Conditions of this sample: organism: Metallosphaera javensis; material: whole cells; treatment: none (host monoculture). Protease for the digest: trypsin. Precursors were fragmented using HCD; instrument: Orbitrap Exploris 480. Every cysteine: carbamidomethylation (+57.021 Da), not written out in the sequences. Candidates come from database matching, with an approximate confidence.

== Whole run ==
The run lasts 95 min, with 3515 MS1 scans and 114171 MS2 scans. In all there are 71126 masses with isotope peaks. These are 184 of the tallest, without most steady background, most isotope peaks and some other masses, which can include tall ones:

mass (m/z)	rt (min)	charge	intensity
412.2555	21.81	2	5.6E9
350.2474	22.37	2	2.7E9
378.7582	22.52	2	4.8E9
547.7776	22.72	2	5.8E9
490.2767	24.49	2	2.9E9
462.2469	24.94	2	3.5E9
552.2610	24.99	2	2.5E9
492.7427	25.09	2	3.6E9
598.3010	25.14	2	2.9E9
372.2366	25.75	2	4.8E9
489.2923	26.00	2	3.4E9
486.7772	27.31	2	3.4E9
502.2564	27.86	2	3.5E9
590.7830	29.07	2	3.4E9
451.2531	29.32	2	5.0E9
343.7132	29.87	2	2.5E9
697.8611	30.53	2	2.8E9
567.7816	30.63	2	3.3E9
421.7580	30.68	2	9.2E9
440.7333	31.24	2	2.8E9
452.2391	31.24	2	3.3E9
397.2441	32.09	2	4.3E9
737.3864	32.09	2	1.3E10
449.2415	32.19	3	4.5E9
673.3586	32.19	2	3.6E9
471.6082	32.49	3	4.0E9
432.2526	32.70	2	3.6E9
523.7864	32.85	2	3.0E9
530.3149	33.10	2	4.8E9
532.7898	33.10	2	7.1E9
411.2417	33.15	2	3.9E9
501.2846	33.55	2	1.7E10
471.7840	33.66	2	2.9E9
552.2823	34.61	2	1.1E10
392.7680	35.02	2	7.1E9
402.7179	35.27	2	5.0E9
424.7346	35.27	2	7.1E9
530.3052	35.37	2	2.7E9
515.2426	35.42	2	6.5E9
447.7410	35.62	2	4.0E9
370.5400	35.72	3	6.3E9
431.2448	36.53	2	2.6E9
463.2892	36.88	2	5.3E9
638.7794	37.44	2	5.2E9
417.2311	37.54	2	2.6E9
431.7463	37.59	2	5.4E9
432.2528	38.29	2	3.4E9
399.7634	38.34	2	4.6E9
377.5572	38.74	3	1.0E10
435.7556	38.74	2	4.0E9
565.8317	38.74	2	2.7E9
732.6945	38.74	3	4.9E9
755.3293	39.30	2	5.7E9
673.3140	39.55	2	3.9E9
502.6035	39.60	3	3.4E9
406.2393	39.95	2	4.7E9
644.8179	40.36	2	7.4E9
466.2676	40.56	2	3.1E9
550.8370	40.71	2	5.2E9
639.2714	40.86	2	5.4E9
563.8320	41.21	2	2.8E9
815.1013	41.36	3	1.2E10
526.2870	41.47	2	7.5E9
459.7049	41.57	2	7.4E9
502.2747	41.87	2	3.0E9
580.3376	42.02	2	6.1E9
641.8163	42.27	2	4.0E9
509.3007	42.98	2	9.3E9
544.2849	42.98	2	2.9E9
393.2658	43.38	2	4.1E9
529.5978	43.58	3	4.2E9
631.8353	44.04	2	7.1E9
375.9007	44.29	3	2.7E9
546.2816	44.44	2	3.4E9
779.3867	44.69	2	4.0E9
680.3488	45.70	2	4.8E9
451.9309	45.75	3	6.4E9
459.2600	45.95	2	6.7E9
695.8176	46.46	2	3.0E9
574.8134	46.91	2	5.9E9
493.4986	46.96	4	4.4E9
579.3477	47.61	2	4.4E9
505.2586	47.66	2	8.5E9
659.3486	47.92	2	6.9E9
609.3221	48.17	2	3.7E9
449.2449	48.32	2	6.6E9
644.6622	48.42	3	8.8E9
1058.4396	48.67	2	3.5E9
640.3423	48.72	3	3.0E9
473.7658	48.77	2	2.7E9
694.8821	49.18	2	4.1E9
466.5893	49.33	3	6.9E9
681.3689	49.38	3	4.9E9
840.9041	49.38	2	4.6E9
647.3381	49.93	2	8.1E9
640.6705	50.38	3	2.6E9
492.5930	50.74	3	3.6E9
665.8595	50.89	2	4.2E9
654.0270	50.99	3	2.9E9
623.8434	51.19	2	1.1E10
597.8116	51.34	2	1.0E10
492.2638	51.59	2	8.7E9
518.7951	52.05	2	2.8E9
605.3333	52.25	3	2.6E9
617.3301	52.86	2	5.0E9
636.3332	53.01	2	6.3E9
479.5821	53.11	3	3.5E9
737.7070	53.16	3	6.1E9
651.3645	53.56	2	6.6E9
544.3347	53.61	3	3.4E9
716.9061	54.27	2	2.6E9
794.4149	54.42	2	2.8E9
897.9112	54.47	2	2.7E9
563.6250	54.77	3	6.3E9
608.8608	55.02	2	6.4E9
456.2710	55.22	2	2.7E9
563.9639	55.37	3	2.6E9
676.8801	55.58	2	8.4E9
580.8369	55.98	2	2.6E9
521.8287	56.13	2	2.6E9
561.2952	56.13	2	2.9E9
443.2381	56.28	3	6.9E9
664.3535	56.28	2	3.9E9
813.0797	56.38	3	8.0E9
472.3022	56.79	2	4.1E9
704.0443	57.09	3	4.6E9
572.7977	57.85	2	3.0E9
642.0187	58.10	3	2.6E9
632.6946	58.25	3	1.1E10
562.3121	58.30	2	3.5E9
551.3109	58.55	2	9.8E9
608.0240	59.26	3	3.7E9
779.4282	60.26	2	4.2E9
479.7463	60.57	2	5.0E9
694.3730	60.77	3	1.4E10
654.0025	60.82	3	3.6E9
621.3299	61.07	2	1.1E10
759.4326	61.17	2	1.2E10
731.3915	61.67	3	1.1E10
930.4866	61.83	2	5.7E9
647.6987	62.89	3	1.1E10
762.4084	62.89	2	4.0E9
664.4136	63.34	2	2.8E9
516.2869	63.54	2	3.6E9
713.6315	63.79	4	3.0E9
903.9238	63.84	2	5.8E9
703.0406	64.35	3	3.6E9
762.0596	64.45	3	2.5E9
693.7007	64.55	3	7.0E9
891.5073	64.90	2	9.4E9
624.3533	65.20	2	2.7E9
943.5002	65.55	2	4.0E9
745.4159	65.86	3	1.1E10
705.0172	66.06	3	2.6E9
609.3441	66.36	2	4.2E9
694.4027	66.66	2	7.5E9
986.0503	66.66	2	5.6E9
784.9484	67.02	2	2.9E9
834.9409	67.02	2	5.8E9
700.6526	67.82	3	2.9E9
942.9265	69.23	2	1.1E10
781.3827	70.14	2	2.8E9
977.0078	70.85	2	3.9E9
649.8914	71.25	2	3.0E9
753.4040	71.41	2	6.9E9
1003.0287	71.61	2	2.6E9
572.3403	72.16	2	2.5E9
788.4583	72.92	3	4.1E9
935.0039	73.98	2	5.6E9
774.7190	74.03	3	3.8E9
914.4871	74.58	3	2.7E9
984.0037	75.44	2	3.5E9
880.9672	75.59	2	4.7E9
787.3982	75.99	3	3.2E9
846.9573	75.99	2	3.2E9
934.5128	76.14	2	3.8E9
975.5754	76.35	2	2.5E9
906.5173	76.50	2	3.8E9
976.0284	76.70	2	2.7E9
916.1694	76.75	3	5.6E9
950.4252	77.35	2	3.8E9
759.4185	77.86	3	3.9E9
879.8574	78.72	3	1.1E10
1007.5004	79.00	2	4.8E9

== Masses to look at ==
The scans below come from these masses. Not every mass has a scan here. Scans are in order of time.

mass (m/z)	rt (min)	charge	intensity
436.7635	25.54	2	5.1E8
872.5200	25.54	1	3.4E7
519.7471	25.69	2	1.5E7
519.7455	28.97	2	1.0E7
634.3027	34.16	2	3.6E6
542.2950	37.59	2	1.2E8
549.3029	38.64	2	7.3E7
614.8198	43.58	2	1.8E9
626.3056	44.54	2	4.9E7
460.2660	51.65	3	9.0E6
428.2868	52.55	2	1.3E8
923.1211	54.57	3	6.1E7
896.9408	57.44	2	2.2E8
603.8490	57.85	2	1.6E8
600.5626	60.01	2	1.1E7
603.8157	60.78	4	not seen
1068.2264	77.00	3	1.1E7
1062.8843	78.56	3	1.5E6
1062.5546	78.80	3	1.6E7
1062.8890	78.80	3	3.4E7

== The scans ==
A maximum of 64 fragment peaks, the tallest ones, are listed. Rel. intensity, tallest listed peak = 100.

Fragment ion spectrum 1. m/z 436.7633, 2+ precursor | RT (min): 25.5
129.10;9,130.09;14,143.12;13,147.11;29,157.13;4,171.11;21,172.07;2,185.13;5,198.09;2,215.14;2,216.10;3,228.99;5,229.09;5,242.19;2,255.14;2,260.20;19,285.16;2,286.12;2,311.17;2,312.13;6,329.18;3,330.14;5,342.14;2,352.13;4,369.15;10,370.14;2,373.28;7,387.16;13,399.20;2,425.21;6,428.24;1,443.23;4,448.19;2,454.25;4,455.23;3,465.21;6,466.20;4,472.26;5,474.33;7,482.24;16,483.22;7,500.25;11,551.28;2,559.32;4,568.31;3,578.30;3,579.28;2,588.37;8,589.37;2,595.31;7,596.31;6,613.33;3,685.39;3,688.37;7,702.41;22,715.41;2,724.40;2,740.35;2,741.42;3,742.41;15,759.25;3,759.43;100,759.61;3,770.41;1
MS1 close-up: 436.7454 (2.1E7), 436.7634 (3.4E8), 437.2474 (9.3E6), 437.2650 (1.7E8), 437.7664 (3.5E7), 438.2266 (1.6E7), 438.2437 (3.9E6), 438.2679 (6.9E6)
Peptide call: LGNNTIIK
Chance of being right: 0.99
Assigned peaks:
129.10,y1-H2O
130.09,y1-NH3
143.12,a2
147.11,y1
171.11,b2
172.07,internal GN
198.09,internal NT-H2O
215.14,internal TI
216.10,internal NT
229.09,internal NN
242.19,y2-H2O
260.20,y2
285.16,b3
286.12,internal GNN
311.17,internal NTI-H2O
312.13,internal NNT-H2O
329.18,internal NTI
330.14,internal NNT
373.28,y3
387.16,internal GNNT
399.20,b4
443.23,internal NNTI
474.33,y4
482.24,b5-H2O
483.22,b5-NH3
500.25,b5
588.37,y5
595.31,b6-H2O
596.31,b6-NH3
613.33,b6
685.39,y6-NH3
702.41,y6
741.42,y7-H2O
742.41,y7-NH3
759.43,y7

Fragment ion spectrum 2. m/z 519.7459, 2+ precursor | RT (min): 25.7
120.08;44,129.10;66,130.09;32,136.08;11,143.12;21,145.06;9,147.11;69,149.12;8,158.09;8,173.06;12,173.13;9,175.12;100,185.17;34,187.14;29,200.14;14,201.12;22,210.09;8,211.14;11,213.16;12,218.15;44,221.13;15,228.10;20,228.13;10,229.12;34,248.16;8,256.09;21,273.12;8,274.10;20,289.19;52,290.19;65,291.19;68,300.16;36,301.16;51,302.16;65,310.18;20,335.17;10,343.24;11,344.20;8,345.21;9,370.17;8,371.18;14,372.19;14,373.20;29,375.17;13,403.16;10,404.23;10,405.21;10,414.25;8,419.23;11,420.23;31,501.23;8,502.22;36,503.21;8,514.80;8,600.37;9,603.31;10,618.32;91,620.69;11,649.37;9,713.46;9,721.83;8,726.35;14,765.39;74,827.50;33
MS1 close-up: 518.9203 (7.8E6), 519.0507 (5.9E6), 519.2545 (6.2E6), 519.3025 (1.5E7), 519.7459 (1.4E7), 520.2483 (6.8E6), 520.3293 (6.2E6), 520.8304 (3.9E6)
Peptide call: DGTFVNTER
Chance of being right: 0.99
Assigned peaks:
120.08,F immonium
145.06,a2
158.09,y1-NH3
173.06,b2
175.12,y1
256.09,b3-H2O
403.16,b4-H2O
405.21,y3
618.32,y5
765.39,y6

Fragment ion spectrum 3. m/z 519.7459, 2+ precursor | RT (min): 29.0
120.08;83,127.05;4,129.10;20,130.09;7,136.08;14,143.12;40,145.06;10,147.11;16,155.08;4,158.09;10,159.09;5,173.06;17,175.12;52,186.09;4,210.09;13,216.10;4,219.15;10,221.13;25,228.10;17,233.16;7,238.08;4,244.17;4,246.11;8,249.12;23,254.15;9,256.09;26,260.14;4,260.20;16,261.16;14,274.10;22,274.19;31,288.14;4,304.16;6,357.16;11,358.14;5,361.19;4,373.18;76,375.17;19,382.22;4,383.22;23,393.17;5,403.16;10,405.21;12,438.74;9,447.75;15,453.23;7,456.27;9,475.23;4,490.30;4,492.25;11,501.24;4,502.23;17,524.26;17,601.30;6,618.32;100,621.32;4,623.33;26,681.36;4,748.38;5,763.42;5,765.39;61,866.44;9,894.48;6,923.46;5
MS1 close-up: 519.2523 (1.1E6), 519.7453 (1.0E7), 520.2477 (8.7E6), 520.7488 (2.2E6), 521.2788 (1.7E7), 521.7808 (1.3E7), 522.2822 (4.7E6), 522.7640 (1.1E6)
Same precursor as scan 2, but 3 min later. Recurring here: scan 2's b2, y1, y3, y5 and y6.
Peptide call: DGTFVNTER
Chance of being right: 0.99
Assigned peaks:
120.08,F immonium
145.06,a2
158.09,y1-NH3
173.06,b2
175.12,y1
216.10,internal NT
221.13,internal TF-CO
246.11,a3
249.12,internal TF
256.09,b3-H2O
274.10,b3
304.16,y2
403.16,b4-H2O
405.21,y3
453.23,y8-H2O 2+
501.24,y4-H2O
502.23,b5-H2O
601.30,y5-NH3
618.32,y5
765.39,y6
866.44,y7
923.46,y8

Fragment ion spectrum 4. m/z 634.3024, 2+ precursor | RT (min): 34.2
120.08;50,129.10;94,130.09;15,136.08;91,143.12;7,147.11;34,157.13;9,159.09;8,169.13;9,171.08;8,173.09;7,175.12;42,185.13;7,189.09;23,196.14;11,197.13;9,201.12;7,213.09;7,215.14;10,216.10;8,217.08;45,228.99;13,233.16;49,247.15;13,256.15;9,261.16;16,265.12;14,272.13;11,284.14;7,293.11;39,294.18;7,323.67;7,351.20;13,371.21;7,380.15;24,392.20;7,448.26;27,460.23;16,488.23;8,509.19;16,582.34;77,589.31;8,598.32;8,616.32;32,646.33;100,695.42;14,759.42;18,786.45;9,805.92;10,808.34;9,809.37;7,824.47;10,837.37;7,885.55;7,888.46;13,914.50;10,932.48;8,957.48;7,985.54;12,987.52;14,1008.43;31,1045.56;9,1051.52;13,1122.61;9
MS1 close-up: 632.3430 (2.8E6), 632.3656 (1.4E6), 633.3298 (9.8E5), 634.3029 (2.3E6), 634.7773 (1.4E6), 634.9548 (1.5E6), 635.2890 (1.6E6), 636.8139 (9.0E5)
Peptide call: SEYEIPVM[+15.9949]QR
Chance of being right: 0.99
Assigned peaks:
136.08,Y immonium
175.12,y1
189.09,a2
217.08,b2
323.67,y5 2+
380.15,b3
509.19,b4
582.34,y5-CH4SO
646.33,y5
695.42,y6-CH4SO
759.42,y6
888.46,y7
987.52,y8-CH4SO
1051.52,y8

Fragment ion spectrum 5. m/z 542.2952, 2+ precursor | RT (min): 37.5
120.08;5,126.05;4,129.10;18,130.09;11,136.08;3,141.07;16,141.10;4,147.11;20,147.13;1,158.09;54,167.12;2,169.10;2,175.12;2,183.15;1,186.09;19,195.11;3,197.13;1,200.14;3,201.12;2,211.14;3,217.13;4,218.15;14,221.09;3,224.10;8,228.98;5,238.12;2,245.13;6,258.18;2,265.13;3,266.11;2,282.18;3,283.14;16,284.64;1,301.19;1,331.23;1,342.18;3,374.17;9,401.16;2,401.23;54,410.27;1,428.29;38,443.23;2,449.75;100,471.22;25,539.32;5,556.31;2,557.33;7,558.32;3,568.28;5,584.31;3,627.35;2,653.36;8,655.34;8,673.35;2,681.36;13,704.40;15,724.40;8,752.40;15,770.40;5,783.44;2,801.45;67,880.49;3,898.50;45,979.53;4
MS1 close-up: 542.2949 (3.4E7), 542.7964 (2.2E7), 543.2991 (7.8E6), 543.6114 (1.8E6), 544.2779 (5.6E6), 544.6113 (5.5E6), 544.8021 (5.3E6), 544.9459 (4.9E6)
Peptide call: NAPPFEPLAK
Chance of being right: 0.99
Assigned peaks:
120.08,F immonium
129.10,y1-H2O
130.09,y1-NH3
141.10,internal AP-CO
147.11,y1
158.09,a2
167.12,internal PP-CO
169.10,internal AP
183.15,internal PL-CO
186.09,b2
195.11,internal PP
200.14,y2-H2O
201.12,y2-NH3
211.14,internal PL
217.13,internal PF-CO
218.15,y2
245.13,internal PF
265.13,b3-H2O
266.11,b3-NH3
282.18,internal PLA
283.14,b3
331.23,y3
342.18,internal PPF
374.17,internal PFE
401.23,y7 2+
410.27,y4-H2O
428.29,y4
449.75,y8 2+
471.22,internal PPFE
539.32,y5-H2O
557.33,y5
568.28,internal PPFEP
584.31,internal PFEPL
655.34,internal PFEPLA
681.36,internal PPFEPL
704.40,y6
783.44,y7-H2O
801.45,y7
880.49,y8-H2O
898.50,y8

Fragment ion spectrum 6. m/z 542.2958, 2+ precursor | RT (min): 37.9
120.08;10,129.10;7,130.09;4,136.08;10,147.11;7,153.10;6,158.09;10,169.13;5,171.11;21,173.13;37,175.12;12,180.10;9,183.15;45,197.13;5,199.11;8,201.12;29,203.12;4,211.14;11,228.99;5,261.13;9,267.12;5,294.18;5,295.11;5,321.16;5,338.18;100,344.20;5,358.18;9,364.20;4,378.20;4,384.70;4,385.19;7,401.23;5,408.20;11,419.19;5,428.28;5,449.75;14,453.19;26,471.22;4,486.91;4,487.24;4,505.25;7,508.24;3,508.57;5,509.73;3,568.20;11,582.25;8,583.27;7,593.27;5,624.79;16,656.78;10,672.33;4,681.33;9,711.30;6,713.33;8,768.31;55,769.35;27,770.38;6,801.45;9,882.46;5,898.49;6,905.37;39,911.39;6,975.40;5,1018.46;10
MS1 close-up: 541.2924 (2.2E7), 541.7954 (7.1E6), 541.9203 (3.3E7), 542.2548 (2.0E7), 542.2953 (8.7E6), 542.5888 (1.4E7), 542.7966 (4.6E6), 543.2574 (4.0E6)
The same precursor as scan 5 and at about the same time. Recurring here: scan 5's y1, y4, y7, y7 2+, y8 and y8 2+.
Peptide call: NAPPFEPLAK
Chance of being right: 0.90
Assigned peaks:
120.08,F immonium
129.10,y1-H2O
130.09,y1-NH3
147.11,y1
158.09,a2
201.12,y2-NH3
401.23,y7 2+
428.28,y4
449.75,y8 2+
801.45,y7
898.49,y8

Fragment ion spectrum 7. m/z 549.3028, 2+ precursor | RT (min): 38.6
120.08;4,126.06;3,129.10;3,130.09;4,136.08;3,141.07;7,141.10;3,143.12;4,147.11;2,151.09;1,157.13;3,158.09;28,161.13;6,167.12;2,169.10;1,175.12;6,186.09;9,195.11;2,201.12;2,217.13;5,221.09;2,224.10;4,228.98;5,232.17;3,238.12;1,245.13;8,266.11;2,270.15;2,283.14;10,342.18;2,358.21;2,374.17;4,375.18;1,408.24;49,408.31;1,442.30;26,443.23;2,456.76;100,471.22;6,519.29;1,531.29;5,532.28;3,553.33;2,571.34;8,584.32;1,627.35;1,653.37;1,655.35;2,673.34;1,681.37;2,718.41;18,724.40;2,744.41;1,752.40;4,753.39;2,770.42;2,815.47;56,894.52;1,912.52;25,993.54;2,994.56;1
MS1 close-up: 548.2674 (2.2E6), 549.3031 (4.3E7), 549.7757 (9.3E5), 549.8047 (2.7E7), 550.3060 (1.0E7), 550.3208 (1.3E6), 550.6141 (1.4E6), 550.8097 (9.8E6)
Peptide call: unidentified

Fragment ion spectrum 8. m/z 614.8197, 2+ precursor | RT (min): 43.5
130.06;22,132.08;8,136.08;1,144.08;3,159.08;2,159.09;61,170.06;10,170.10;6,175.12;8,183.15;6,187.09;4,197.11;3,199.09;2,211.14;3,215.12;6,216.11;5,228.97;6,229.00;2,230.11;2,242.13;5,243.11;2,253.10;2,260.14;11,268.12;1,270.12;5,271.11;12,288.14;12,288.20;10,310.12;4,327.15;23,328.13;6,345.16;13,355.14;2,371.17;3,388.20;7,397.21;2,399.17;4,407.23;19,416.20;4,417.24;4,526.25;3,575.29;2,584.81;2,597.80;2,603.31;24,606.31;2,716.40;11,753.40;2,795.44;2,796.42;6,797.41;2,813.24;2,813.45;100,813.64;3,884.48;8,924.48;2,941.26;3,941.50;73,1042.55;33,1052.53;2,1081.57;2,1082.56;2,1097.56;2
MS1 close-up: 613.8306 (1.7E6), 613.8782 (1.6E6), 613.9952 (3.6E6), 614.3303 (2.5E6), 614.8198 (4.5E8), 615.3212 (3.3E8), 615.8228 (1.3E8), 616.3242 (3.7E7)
Peptide call: WTGAPLGEEIR
Chance of being right: 0.99
Assigned peaks:
159.08,internal TG
159.09,W immonium
175.12,y1
183.15,internal PL-CO
211.14,internal PL
230.11,internal TGA
260.14,a2
270.12,b2-H2O
288.14,b2
288.20,y2
327.15,b3-H2O
345.16,b3
388.20,a4
397.21,internal PLGE
407.23,y7 2+
416.20,b4
417.24,y3
526.25,internal PLGEE
603.31,y5
606.31,parent-NH3 2+
716.40,y6
795.44,y7-H2O
796.42,y7-NH3
813.45,y7
884.48,y8
924.48,y9-NH3
941.50,y9
1042.55,y10

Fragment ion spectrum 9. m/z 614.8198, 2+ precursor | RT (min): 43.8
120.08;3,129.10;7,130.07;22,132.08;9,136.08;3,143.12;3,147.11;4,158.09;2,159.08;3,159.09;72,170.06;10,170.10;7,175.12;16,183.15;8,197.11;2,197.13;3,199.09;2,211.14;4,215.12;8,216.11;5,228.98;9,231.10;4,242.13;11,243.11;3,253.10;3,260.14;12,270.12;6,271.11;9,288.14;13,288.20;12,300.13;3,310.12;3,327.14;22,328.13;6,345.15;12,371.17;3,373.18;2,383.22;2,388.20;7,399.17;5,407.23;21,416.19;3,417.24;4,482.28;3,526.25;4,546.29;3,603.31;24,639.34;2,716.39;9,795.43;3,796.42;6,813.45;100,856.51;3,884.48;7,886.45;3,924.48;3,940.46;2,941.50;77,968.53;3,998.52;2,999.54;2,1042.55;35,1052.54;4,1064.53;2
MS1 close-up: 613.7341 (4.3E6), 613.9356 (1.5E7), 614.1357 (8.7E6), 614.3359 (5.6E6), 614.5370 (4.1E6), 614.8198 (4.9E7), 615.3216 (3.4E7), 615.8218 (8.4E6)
Same precursor as scan 8 and at about the same time. The peaks in common include that scan's y3, y5, y6, y7, y7 2+, y8, y9 and y10.
Peptide call: WTGAPLGEEIR
Chance of being right: 0.99
Assigned peaks:
158.09,y1-NH3
159.08,internal TG
159.09,W immonium
175.12,y1
183.15,internal PL-CO
211.14,internal PL
260.14,a2
270.12,b2-H2O
288.14,b2
288.20,y2
327.14,b3-H2O
345.15,b3
388.20,a4
407.23,y7 2+
416.19,b4
417.24,y3
526.25,internal PLGEE
546.29,y4
603.31,y5
716.39,y6
795.43,y7-H2O
796.42,y7-NH3
813.45,y7
884.48,y8
924.48,y9-NH3
941.50,y9
1042.55,y10

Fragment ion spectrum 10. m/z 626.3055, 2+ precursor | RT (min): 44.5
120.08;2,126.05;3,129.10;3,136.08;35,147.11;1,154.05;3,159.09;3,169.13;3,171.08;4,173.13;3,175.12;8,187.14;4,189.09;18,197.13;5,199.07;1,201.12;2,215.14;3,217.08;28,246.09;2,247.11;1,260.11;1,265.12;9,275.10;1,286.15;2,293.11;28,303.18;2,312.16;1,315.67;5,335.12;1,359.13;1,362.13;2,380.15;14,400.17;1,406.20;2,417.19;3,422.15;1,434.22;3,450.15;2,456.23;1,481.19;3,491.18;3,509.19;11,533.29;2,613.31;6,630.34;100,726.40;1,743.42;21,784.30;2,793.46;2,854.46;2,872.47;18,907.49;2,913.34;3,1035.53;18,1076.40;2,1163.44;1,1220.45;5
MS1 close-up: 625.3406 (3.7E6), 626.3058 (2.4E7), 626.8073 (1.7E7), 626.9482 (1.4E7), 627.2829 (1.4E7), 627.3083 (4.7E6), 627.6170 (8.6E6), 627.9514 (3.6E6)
Relative to scan 4, this peptide measures about 15.99 Da lighter. Recurring here: that scan's b2, b3, b4 and y1. Moved by the same mass, divided by the ion's charge: scan 4's y5 to 630.34, y5 2+ to 315.67, y6 to 743.42, y7 to 872.47, y8 to 1035.53.
Peptide call: SEYEIPVMQR
Chance of being right: 0.99
Assigned peaks:
136.08,Y immonium
169.13,internal PV-CO
175.12,y1
189.09,a2
197.13,internal PV
199.07,b2-H2O
217.08,b2
260.11,internal MQ
265.12,internal EY-CO
275.10,internal EY-H2O
286.15,y2-NH3
293.11,internal EY
303.18,y2
315.67,y5 2+
362.13,b3-H2O
380.15,b3
406.20,internal YEI
417.19,y3-NH3
422.15,internal EYE
434.22,y3
456.23,internal PVMQ
481.19,a4
491.18,b4-H2O
509.19,b4
533.29,y4
613.31,y5-NH3
630.34,y5
726.40,y6-NH3
743.42,y6
854.46,y7-H2O
872.47,y7
1035.53,y8

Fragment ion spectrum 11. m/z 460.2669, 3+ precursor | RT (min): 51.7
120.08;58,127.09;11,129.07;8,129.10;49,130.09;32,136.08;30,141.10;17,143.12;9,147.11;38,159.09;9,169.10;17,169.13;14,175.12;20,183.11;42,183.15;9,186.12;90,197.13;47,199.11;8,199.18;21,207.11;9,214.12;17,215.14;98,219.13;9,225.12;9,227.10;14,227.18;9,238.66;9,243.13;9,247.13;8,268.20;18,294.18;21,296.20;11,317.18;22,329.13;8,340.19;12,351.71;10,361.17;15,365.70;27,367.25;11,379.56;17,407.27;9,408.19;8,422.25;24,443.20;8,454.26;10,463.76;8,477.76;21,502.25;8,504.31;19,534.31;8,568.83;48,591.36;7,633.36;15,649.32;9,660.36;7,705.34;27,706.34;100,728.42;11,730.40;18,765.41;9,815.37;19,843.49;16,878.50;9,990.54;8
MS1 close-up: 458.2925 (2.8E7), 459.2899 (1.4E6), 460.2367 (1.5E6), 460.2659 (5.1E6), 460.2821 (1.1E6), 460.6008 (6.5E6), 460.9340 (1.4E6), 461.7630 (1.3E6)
Peptide call: ELPLRHPELFK
Chance of being right: 0.99
Assigned peaks:
120.08,F immonium
129.10,y1-H2O
130.09,y1-NH3
147.11,y1
215.14,a2
225.12,b2-H2O
243.13,b2
294.18,y2
317.18,y5 2+
340.19,b3
367.25,internal PLR
379.56,y9 3+
422.25,b7 2+
454.26,parent-H2O 3+
463.76,y7 2+
477.76,b8-H2O 2+
504.31,internal PLRH
534.31,b9-H2O 2+
568.83,y9 2+
591.36,b5-H2O
633.36,y5
728.42,b6-H2O
730.40,internal PLRHPE
843.49,b7

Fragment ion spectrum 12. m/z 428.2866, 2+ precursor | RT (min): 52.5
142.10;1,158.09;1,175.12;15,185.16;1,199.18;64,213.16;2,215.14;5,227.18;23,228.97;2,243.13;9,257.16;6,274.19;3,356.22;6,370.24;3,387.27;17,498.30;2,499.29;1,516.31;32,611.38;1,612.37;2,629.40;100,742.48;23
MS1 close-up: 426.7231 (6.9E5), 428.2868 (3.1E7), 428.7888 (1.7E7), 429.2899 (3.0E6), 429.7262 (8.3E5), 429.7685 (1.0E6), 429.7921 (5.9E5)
Peptide call: LLLEIVR
Chance of being right: 0.98
Assigned peaks:
158.09,y1-NH3
175.12,y1
185.16,internal IV-CO
199.18,a2
213.16,internal IV
215.14,internal LE-CO
227.18,b2
243.13,internal LE
257.16,y2-NH3
274.19,y2
356.22,internal LLE
370.24,y3-NH3
387.27,y3
498.30,y4-H2O
516.31,y4
611.38,y5-H2O
612.37,y5-NH3
629.40,y5
742.48,y6

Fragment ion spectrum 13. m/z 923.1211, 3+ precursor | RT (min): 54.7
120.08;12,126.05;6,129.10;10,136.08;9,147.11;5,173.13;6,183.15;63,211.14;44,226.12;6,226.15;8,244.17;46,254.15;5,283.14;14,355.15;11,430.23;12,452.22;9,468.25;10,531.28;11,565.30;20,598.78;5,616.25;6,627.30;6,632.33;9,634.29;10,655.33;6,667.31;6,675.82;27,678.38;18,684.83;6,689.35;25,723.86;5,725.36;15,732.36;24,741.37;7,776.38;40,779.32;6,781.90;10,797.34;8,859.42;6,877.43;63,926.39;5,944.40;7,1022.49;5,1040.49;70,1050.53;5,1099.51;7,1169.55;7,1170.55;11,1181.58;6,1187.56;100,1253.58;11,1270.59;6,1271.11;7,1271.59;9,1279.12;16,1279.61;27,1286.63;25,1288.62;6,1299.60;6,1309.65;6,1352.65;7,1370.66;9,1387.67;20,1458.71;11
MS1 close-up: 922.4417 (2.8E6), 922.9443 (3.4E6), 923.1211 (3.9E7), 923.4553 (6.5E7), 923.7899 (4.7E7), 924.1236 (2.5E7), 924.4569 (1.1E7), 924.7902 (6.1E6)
Peptide call: LPPQEIKEDMQATVFYTSGTTGEPK
Chance of being right: 0.99
Assigned peaks:
120.08,F immonium
129.10,y1-H2O
136.08,Y immonium
147.11,y1
183.15,a2
211.14,b2
226.12,internal PQ
226.15,y2-H2O
244.17,y2
430.23,y4
452.22,internal PPQE
468.25,internal PQEI
531.28,y5
565.30,b5
632.33,y6
655.33,b11 2+
678.38,b6
689.35,y7
732.36,b13-H2O 2+
741.37,b13 2+
776.38,y8
781.90,b14-H2O 2+
877.43,y9
1022.49,y10-H2O
1040.49,y10
1181.58,b10
1187.56,y11
1270.59,y23-NH3 2+
1279.12,y23 2+
1279.61,y23 2+ isotope
1286.63,y12
1309.65,b11
1387.67,y13
1458.71,y14

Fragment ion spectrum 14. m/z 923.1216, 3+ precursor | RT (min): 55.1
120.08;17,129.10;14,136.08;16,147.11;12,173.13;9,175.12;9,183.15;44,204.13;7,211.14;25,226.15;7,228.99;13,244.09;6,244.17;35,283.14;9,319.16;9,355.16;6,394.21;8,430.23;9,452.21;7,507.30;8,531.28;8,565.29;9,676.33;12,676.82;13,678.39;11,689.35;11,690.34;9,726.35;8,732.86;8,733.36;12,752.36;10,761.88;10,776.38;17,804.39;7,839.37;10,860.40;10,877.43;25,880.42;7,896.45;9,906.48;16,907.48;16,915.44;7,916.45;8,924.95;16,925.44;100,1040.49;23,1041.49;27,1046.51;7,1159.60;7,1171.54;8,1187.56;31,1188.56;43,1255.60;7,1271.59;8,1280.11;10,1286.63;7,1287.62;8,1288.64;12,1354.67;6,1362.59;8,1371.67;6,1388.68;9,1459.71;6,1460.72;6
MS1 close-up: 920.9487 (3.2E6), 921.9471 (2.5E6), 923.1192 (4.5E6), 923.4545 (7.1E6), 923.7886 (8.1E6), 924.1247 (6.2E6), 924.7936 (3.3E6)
Same precursor as scan 13 and at about the same time. Shared peaks include that scan's y4, y5, y7, y8, y9, y10, y11 and y12.
Peptide call: LPPQEIKEDMQATVFYTSGTTGEPK
Chance of being right: 0.99
Assigned peaks:
120.08,F immonium
129.10,y1-H2O
136.08,Y immonium
147.11,y1
183.15,a2
211.14,b2
226.15,y2-H2O
244.17,y2
430.23,y4
531.28,y5
565.29,b5
678.39,b6
689.35,y7
732.86,b13-NH3 2+
733.36,b13-NH3 2+ isotope
776.38,y8
860.40,y9-NH3
877.43,y9
1040.49,y10
1041.49,y10 isotope
1187.56,y11
1188.56,y11 isotope
1286.63,y12

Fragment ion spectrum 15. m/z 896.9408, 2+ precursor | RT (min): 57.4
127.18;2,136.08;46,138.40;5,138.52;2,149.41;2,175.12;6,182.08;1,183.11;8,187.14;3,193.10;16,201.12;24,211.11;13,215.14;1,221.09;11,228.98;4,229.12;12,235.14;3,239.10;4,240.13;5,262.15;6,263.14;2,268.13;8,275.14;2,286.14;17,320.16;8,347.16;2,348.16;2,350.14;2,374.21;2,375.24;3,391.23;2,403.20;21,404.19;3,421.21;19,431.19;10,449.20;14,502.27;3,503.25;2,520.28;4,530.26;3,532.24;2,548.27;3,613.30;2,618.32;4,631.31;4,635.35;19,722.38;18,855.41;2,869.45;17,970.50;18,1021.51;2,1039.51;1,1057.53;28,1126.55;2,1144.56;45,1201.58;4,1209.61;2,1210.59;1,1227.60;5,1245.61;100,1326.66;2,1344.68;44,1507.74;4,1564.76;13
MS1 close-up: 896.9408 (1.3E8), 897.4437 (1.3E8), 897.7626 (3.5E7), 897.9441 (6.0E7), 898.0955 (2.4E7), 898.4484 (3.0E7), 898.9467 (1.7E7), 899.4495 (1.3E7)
Peptide call: EVGYVTSSTFSPYLSR
Chance of being right: 0.99
Assigned peaks:
136.08,Y immonium
175.12,y1
193.10,internal GY-CO
201.12,a2
211.11,b2-H2O
221.09,internal GY
229.12,b2
235.14,internal YV-CO
262.15,y2
263.14,internal YV
268.13,b3-H2O
286.14,b3
320.16,internal VGY
348.16,internal SPY
374.21,internal PYL
375.24,y3
421.21,a4
431.19,b4-H2O
449.20,b4
520.28,a5
530.26,b5-H2O
548.27,b5
618.32,y5-NH3
631.31,b6-H2O
635.35,y5
722.38,y6
869.45,y7
970.50,y8
1039.51,y9-H2O
1057.53,y9
1126.55,y10-H2O
1144.56,y10
1227.60,y11-H2O
1245.61,y11
1326.66,y12-H2O
1344.68,y12
1507.74,y13
1564.76,y14

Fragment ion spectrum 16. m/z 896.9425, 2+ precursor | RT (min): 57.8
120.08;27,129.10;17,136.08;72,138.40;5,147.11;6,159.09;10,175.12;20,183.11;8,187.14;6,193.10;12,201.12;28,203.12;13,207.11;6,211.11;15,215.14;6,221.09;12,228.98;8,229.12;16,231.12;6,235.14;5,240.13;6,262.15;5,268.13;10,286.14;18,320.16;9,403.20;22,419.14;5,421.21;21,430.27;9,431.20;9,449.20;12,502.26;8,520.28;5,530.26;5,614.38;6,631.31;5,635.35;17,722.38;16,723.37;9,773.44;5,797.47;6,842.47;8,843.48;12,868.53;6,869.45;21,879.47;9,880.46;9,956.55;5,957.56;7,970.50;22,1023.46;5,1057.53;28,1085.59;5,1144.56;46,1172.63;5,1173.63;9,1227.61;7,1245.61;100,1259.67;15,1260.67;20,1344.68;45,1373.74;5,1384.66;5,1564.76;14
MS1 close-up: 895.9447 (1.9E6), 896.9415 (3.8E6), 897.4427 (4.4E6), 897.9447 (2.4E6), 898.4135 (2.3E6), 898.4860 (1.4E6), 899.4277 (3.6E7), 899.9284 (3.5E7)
The same precursor as scan 15 and at about the same time. The peaks in common include scan 15's y6, y7, y8, y9, y10, y11, y12 and y14.
Peptide call: EVGYVTSSTFSPYLSR
Chance of being right: 0.99
Assigned peaks:
120.08,F immonium
136.08,Y immonium
175.12,y1
193.10,internal GY-CO
201.12,a2
211.11,b2-H2O
221.09,internal GY
229.12,b2
262.15,y2
268.13,b3-H2O
286.14,b3
320.16,internal VGY
421.21,a4
431.20,b4-H2O
449.20,b4
530.26,b5-H2O
631.31,b6-H2O
635.35,y5
722.38,y6
869.45,y7
970.50,y8
1057.53,y9
1144.56,y10
1227.61,y11-H2O
1245.61,y11
1344.68,y12
1564.76,y14

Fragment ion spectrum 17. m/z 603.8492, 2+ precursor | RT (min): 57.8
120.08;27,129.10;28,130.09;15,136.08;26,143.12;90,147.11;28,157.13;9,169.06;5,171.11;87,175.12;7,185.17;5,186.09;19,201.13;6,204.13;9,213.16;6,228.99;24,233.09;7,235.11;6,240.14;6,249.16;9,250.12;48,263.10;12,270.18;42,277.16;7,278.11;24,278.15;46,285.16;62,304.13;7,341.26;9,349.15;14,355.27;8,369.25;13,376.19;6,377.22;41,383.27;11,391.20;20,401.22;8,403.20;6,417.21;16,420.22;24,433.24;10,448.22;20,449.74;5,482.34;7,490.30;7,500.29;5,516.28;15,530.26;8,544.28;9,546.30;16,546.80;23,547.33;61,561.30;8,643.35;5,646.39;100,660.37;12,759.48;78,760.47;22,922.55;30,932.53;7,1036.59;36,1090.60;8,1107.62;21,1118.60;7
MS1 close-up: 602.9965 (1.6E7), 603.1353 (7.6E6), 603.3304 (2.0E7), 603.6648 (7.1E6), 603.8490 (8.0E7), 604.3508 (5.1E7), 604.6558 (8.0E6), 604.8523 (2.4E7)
Peptide call: VANYLVGIVMK
Chance of being right: 0.99
Assigned peaks:
129.10,y1-H2O
130.09,y1-NH3
136.08,Y immonium
143.12,a2
147.11,y1
171.11,b2
185.17,internal LV-CO
186.09,internal AN
213.16,internal LV
249.16,internal YL-CO
250.12,internal NY-CO
270.18,internal LVG
277.16,internal YL
278.11,internal NY
278.15,y2
285.16,b3
349.15,internal ANY
369.25,internal VGIV
377.22,y3
383.27,internal LVGI
391.20,internal NYL
401.22,internal GIVM
420.22,a4
433.24,internal YLVG
448.22,b4
490.30,y4
544.28,b5-NH3
547.33,y5
561.30,b5
643.35,b6-NH3
646.39,y6
660.37,b6
759.48,y7
922.55,y8
1036.59,y9
1090.60,y10-NH3
1107.62,y10

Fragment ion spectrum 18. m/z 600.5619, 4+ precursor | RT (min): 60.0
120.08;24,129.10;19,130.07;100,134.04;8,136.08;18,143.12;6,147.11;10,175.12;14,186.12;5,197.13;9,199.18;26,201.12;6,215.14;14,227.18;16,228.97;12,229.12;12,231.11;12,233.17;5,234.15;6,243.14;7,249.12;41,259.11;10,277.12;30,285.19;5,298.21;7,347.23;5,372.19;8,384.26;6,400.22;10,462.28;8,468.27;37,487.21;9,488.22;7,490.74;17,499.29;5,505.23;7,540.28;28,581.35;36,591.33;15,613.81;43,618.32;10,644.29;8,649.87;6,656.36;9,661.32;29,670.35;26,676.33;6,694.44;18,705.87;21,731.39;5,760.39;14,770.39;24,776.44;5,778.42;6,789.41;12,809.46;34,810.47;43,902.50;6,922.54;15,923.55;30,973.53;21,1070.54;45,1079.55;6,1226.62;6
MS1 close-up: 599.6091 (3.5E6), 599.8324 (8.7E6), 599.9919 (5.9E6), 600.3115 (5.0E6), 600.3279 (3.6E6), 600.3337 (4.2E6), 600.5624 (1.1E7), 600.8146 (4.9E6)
Peptide call: ILEDTRHDVFLAEVVGKVDQD via the M+1 peak
Chance of being right: 0.98
Assigned peaks:
120.08,F immonium
134.04,y1
199.18,a2
227.18,b2
285.19,internal VGK
384.26,internal VVGK
400.22,internal GKVD
490.74,b8 2+
540.28,b9 2+
613.81,b10 2+
644.29,y6-NH3
661.32,y6
670.35,b11 2+
705.87,b12 2+
760.39,y7
770.39,b13 2+
1079.55,b9
1226.62,b10

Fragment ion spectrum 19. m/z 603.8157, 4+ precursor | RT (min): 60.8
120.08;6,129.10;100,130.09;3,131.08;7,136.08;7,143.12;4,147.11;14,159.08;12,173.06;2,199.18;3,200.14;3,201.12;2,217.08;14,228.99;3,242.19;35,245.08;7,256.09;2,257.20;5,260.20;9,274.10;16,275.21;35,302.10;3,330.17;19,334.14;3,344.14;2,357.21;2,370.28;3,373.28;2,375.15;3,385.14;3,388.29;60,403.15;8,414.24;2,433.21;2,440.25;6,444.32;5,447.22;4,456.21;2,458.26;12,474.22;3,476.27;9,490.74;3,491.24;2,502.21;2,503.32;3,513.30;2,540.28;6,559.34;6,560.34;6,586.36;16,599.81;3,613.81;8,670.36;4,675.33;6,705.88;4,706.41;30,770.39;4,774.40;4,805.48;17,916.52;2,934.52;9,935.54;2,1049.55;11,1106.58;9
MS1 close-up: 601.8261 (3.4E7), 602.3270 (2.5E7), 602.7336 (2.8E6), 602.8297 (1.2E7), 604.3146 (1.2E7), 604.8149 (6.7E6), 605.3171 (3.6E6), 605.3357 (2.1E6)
Peptide call: ILEDTRHDVFLAEVVGK[+14.0157]VDQD
Chance of being right: 0.25
Other candidates: ILEDTRHDVFLAEVVGKVD[+14.0157]QD (prob. 0.15)
The site of the modification is ambiguous.
Assigned peaks under the best match:
120.08,F immonium
199.18,a2
245.08,y2-NH3
490.74,b8 2+
540.28,b9 2+
613.81,b10 2+
670.36,b11 2+
675.33,y6
705.88,b12 2+
770.39,b13 2+
774.40,y7

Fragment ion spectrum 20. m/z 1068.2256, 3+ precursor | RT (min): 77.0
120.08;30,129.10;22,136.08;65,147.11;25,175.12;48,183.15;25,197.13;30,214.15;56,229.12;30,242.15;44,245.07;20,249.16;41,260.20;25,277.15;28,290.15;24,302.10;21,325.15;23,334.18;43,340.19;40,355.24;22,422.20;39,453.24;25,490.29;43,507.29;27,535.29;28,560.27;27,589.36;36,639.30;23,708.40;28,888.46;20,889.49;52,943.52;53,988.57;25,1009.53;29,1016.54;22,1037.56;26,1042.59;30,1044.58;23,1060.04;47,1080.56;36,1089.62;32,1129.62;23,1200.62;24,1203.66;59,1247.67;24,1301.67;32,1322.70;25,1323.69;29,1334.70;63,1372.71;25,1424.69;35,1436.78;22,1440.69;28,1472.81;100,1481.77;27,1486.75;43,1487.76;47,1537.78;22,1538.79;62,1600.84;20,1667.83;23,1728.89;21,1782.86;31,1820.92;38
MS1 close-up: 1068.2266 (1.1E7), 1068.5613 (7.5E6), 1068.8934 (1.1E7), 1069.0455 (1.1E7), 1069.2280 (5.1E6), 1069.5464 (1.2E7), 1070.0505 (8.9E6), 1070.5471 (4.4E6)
Peptide call: RIPLAEDVDLEAIASM[+15.9949]TNGFVGADLEALVR via the M+1 peak
Chance of being right: 0.55
Assigned peaks:
120.08,F immonium
175.12,y1
943.52,y9
1009.53,b9
1042.59,y10
1322.70,b12
1323.69,b12 isotope

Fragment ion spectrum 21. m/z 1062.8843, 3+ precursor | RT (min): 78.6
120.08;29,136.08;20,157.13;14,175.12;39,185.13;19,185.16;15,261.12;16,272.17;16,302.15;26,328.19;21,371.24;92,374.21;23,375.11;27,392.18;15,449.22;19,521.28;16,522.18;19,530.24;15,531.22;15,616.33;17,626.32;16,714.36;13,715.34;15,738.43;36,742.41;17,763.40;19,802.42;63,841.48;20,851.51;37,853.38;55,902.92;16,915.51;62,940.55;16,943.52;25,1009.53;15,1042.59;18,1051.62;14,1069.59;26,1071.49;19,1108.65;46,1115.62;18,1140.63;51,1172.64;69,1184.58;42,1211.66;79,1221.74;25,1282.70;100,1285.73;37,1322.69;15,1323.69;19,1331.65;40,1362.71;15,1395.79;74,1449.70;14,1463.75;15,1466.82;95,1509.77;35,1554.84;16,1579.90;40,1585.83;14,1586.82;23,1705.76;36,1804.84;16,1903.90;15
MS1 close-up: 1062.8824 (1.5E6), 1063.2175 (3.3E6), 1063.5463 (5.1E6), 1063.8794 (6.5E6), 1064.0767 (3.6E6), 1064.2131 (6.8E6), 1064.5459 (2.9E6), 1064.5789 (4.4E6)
Peptide call: RIPLAEDVDLEAIASMTN[+0.9840]GFVGADLEALVR
Chance of being right: 0.45
Assigned peaks:
120.08,F immonium
175.12,y1
943.52,y9
1009.53,b9
1042.59,y10
1322.69,b12
1323.69,b12 isotope

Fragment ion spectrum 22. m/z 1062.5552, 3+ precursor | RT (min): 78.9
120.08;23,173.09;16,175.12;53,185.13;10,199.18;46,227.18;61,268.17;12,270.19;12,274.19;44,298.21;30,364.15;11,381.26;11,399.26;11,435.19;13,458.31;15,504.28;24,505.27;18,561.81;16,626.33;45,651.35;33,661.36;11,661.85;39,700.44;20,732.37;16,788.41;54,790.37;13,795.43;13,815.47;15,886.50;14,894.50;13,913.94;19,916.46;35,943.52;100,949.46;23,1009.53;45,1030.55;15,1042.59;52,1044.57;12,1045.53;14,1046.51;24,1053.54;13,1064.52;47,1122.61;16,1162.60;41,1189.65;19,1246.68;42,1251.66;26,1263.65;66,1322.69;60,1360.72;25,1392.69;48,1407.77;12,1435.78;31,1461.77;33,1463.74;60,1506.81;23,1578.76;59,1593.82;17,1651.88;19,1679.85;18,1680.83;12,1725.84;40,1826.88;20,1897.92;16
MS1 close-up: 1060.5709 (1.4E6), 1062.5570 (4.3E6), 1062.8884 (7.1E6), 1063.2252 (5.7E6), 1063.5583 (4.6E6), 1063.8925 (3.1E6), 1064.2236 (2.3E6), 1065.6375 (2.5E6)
Peptide call: RIPLAEDVDLEAIASMTNGFVGADLEALVR
Chance of being right: 0.99
Assigned peaks:
120.08,F immonium
175.12,y1
185.13,internal LA
270.19,b2
274.19,y2
458.31,y4
505.27,b9 2+
561.81,b10 2+
626.33,b11 2+
661.85,b12 2+
700.44,y6
795.43,b7
815.47,y7
886.50,y8
894.50,b8
943.52,y9
1009.53,b9
1042.59,y10
1122.61,b10
1189.65,y11
1246.68,y12
1251.66,b11
1322.69,b12
1360.72,y13
1435.78,b13
1461.77,y14
1506.81,b14
1679.85,y16

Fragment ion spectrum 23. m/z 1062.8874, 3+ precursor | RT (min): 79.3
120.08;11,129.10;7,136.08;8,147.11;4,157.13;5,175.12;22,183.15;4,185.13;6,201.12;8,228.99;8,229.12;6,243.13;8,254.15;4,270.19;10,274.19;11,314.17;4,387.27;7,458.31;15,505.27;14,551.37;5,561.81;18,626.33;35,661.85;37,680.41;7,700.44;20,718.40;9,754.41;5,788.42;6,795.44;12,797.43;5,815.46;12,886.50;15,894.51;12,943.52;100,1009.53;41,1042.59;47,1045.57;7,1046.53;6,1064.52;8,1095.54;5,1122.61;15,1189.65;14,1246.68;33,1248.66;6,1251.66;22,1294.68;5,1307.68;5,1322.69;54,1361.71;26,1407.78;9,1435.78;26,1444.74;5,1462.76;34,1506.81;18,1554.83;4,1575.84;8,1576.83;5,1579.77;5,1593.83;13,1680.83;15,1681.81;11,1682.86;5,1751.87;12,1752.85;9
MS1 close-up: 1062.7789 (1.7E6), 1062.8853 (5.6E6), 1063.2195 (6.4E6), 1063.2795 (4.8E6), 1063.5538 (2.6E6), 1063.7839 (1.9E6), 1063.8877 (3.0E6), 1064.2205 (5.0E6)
Relative to scan 22, the neutral mass is about 1.00 Da heavier. Recurring here: that scan's y4, y6, y7, y8, y9, y10, y11 and y12. Moved by the same mass: scan 22's y13 to 1361.71, y14 to 1462.76, y16 to 1680.83.
Peptide call: RIPLAEDVDLEAIASMTN[+0.9840]GFVGADLEALVR
Chance of being right: 0.99
Assigned peaks:
120.08,F immonium
157.13,internal LA-CO
175.12,y1
185.13,internal LA
201.12,internal DL-CO
229.12,internal DL
243.13,internal LE
270.19,b2
274.19,y2
314.17,internal LAE
387.27,y3
458.31,y4
505.27,b9 2+
551.37,b5
561.81,b10 2+
626.33,b11 2+
661.85,b12 2+
680.41,b6
700.44,y6
718.40,b13 2+
788.42,b15-H2O 2+
795.44,b7
797.43,b15 2+
815.46,y7
886.50,y8
894.51,b8
943.52,y9
1009.53,b9
1042.59,y10
1064.52,b20-NH3 2+
1122.61,b10
1189.65,y11
1246.68,y12
1251.66,b11
1322.69,b12
1361.71,y13
1407.78,a13
1435.78,b13
1444.74,y14-H2O
1462.76,y14
1506.81,b14
1575.84,b15-H2O
1576.83,b15-NH3
1593.83,parent 2+
1680.83,y16
1751.87,y17

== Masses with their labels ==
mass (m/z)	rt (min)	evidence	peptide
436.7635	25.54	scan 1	LGNNTIIK
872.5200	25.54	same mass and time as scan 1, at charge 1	LGNNTIIK
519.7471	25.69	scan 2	DGTFVNTER
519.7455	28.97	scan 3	DGTFVNTER
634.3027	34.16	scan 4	SEYEIPVM[+15.9949]QR
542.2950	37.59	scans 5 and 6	NAPPFEPLAK
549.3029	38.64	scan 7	unlabelled
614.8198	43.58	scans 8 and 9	WTGAPLGEEIR
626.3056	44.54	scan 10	SEYEIPVMQR
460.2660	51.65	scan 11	ELPLRHPELFK
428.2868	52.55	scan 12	LLLEIVR
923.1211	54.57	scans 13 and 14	LPPQEIKEDMQATVFYTSGTTGEPK
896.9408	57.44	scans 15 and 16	EVGYVTSSTFSPYLSR
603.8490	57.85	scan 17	VANYLVGIVMK
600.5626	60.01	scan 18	ILEDTRHDVFLAEVVGKVDQD via the M+1 peak
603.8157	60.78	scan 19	ILEDTRHDVFLAEVVGK[+14.0157]VDQD (only a guess)
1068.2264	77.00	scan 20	RIPLAEDVDLEAIASM[+15.9949]TNGFVGADLEALVR via the M+1 peak (uncertain)
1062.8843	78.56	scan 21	RIPLAEDVDLEAIASMTN[+0.9840]GFVGADLEALVR (only a guess)
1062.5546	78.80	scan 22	RIPLAEDVDLEAIASMTNGFVGADLEALVR
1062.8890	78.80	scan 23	RIPLAEDVDLEAIASMTN[+0.9840]GFVGADLEALVR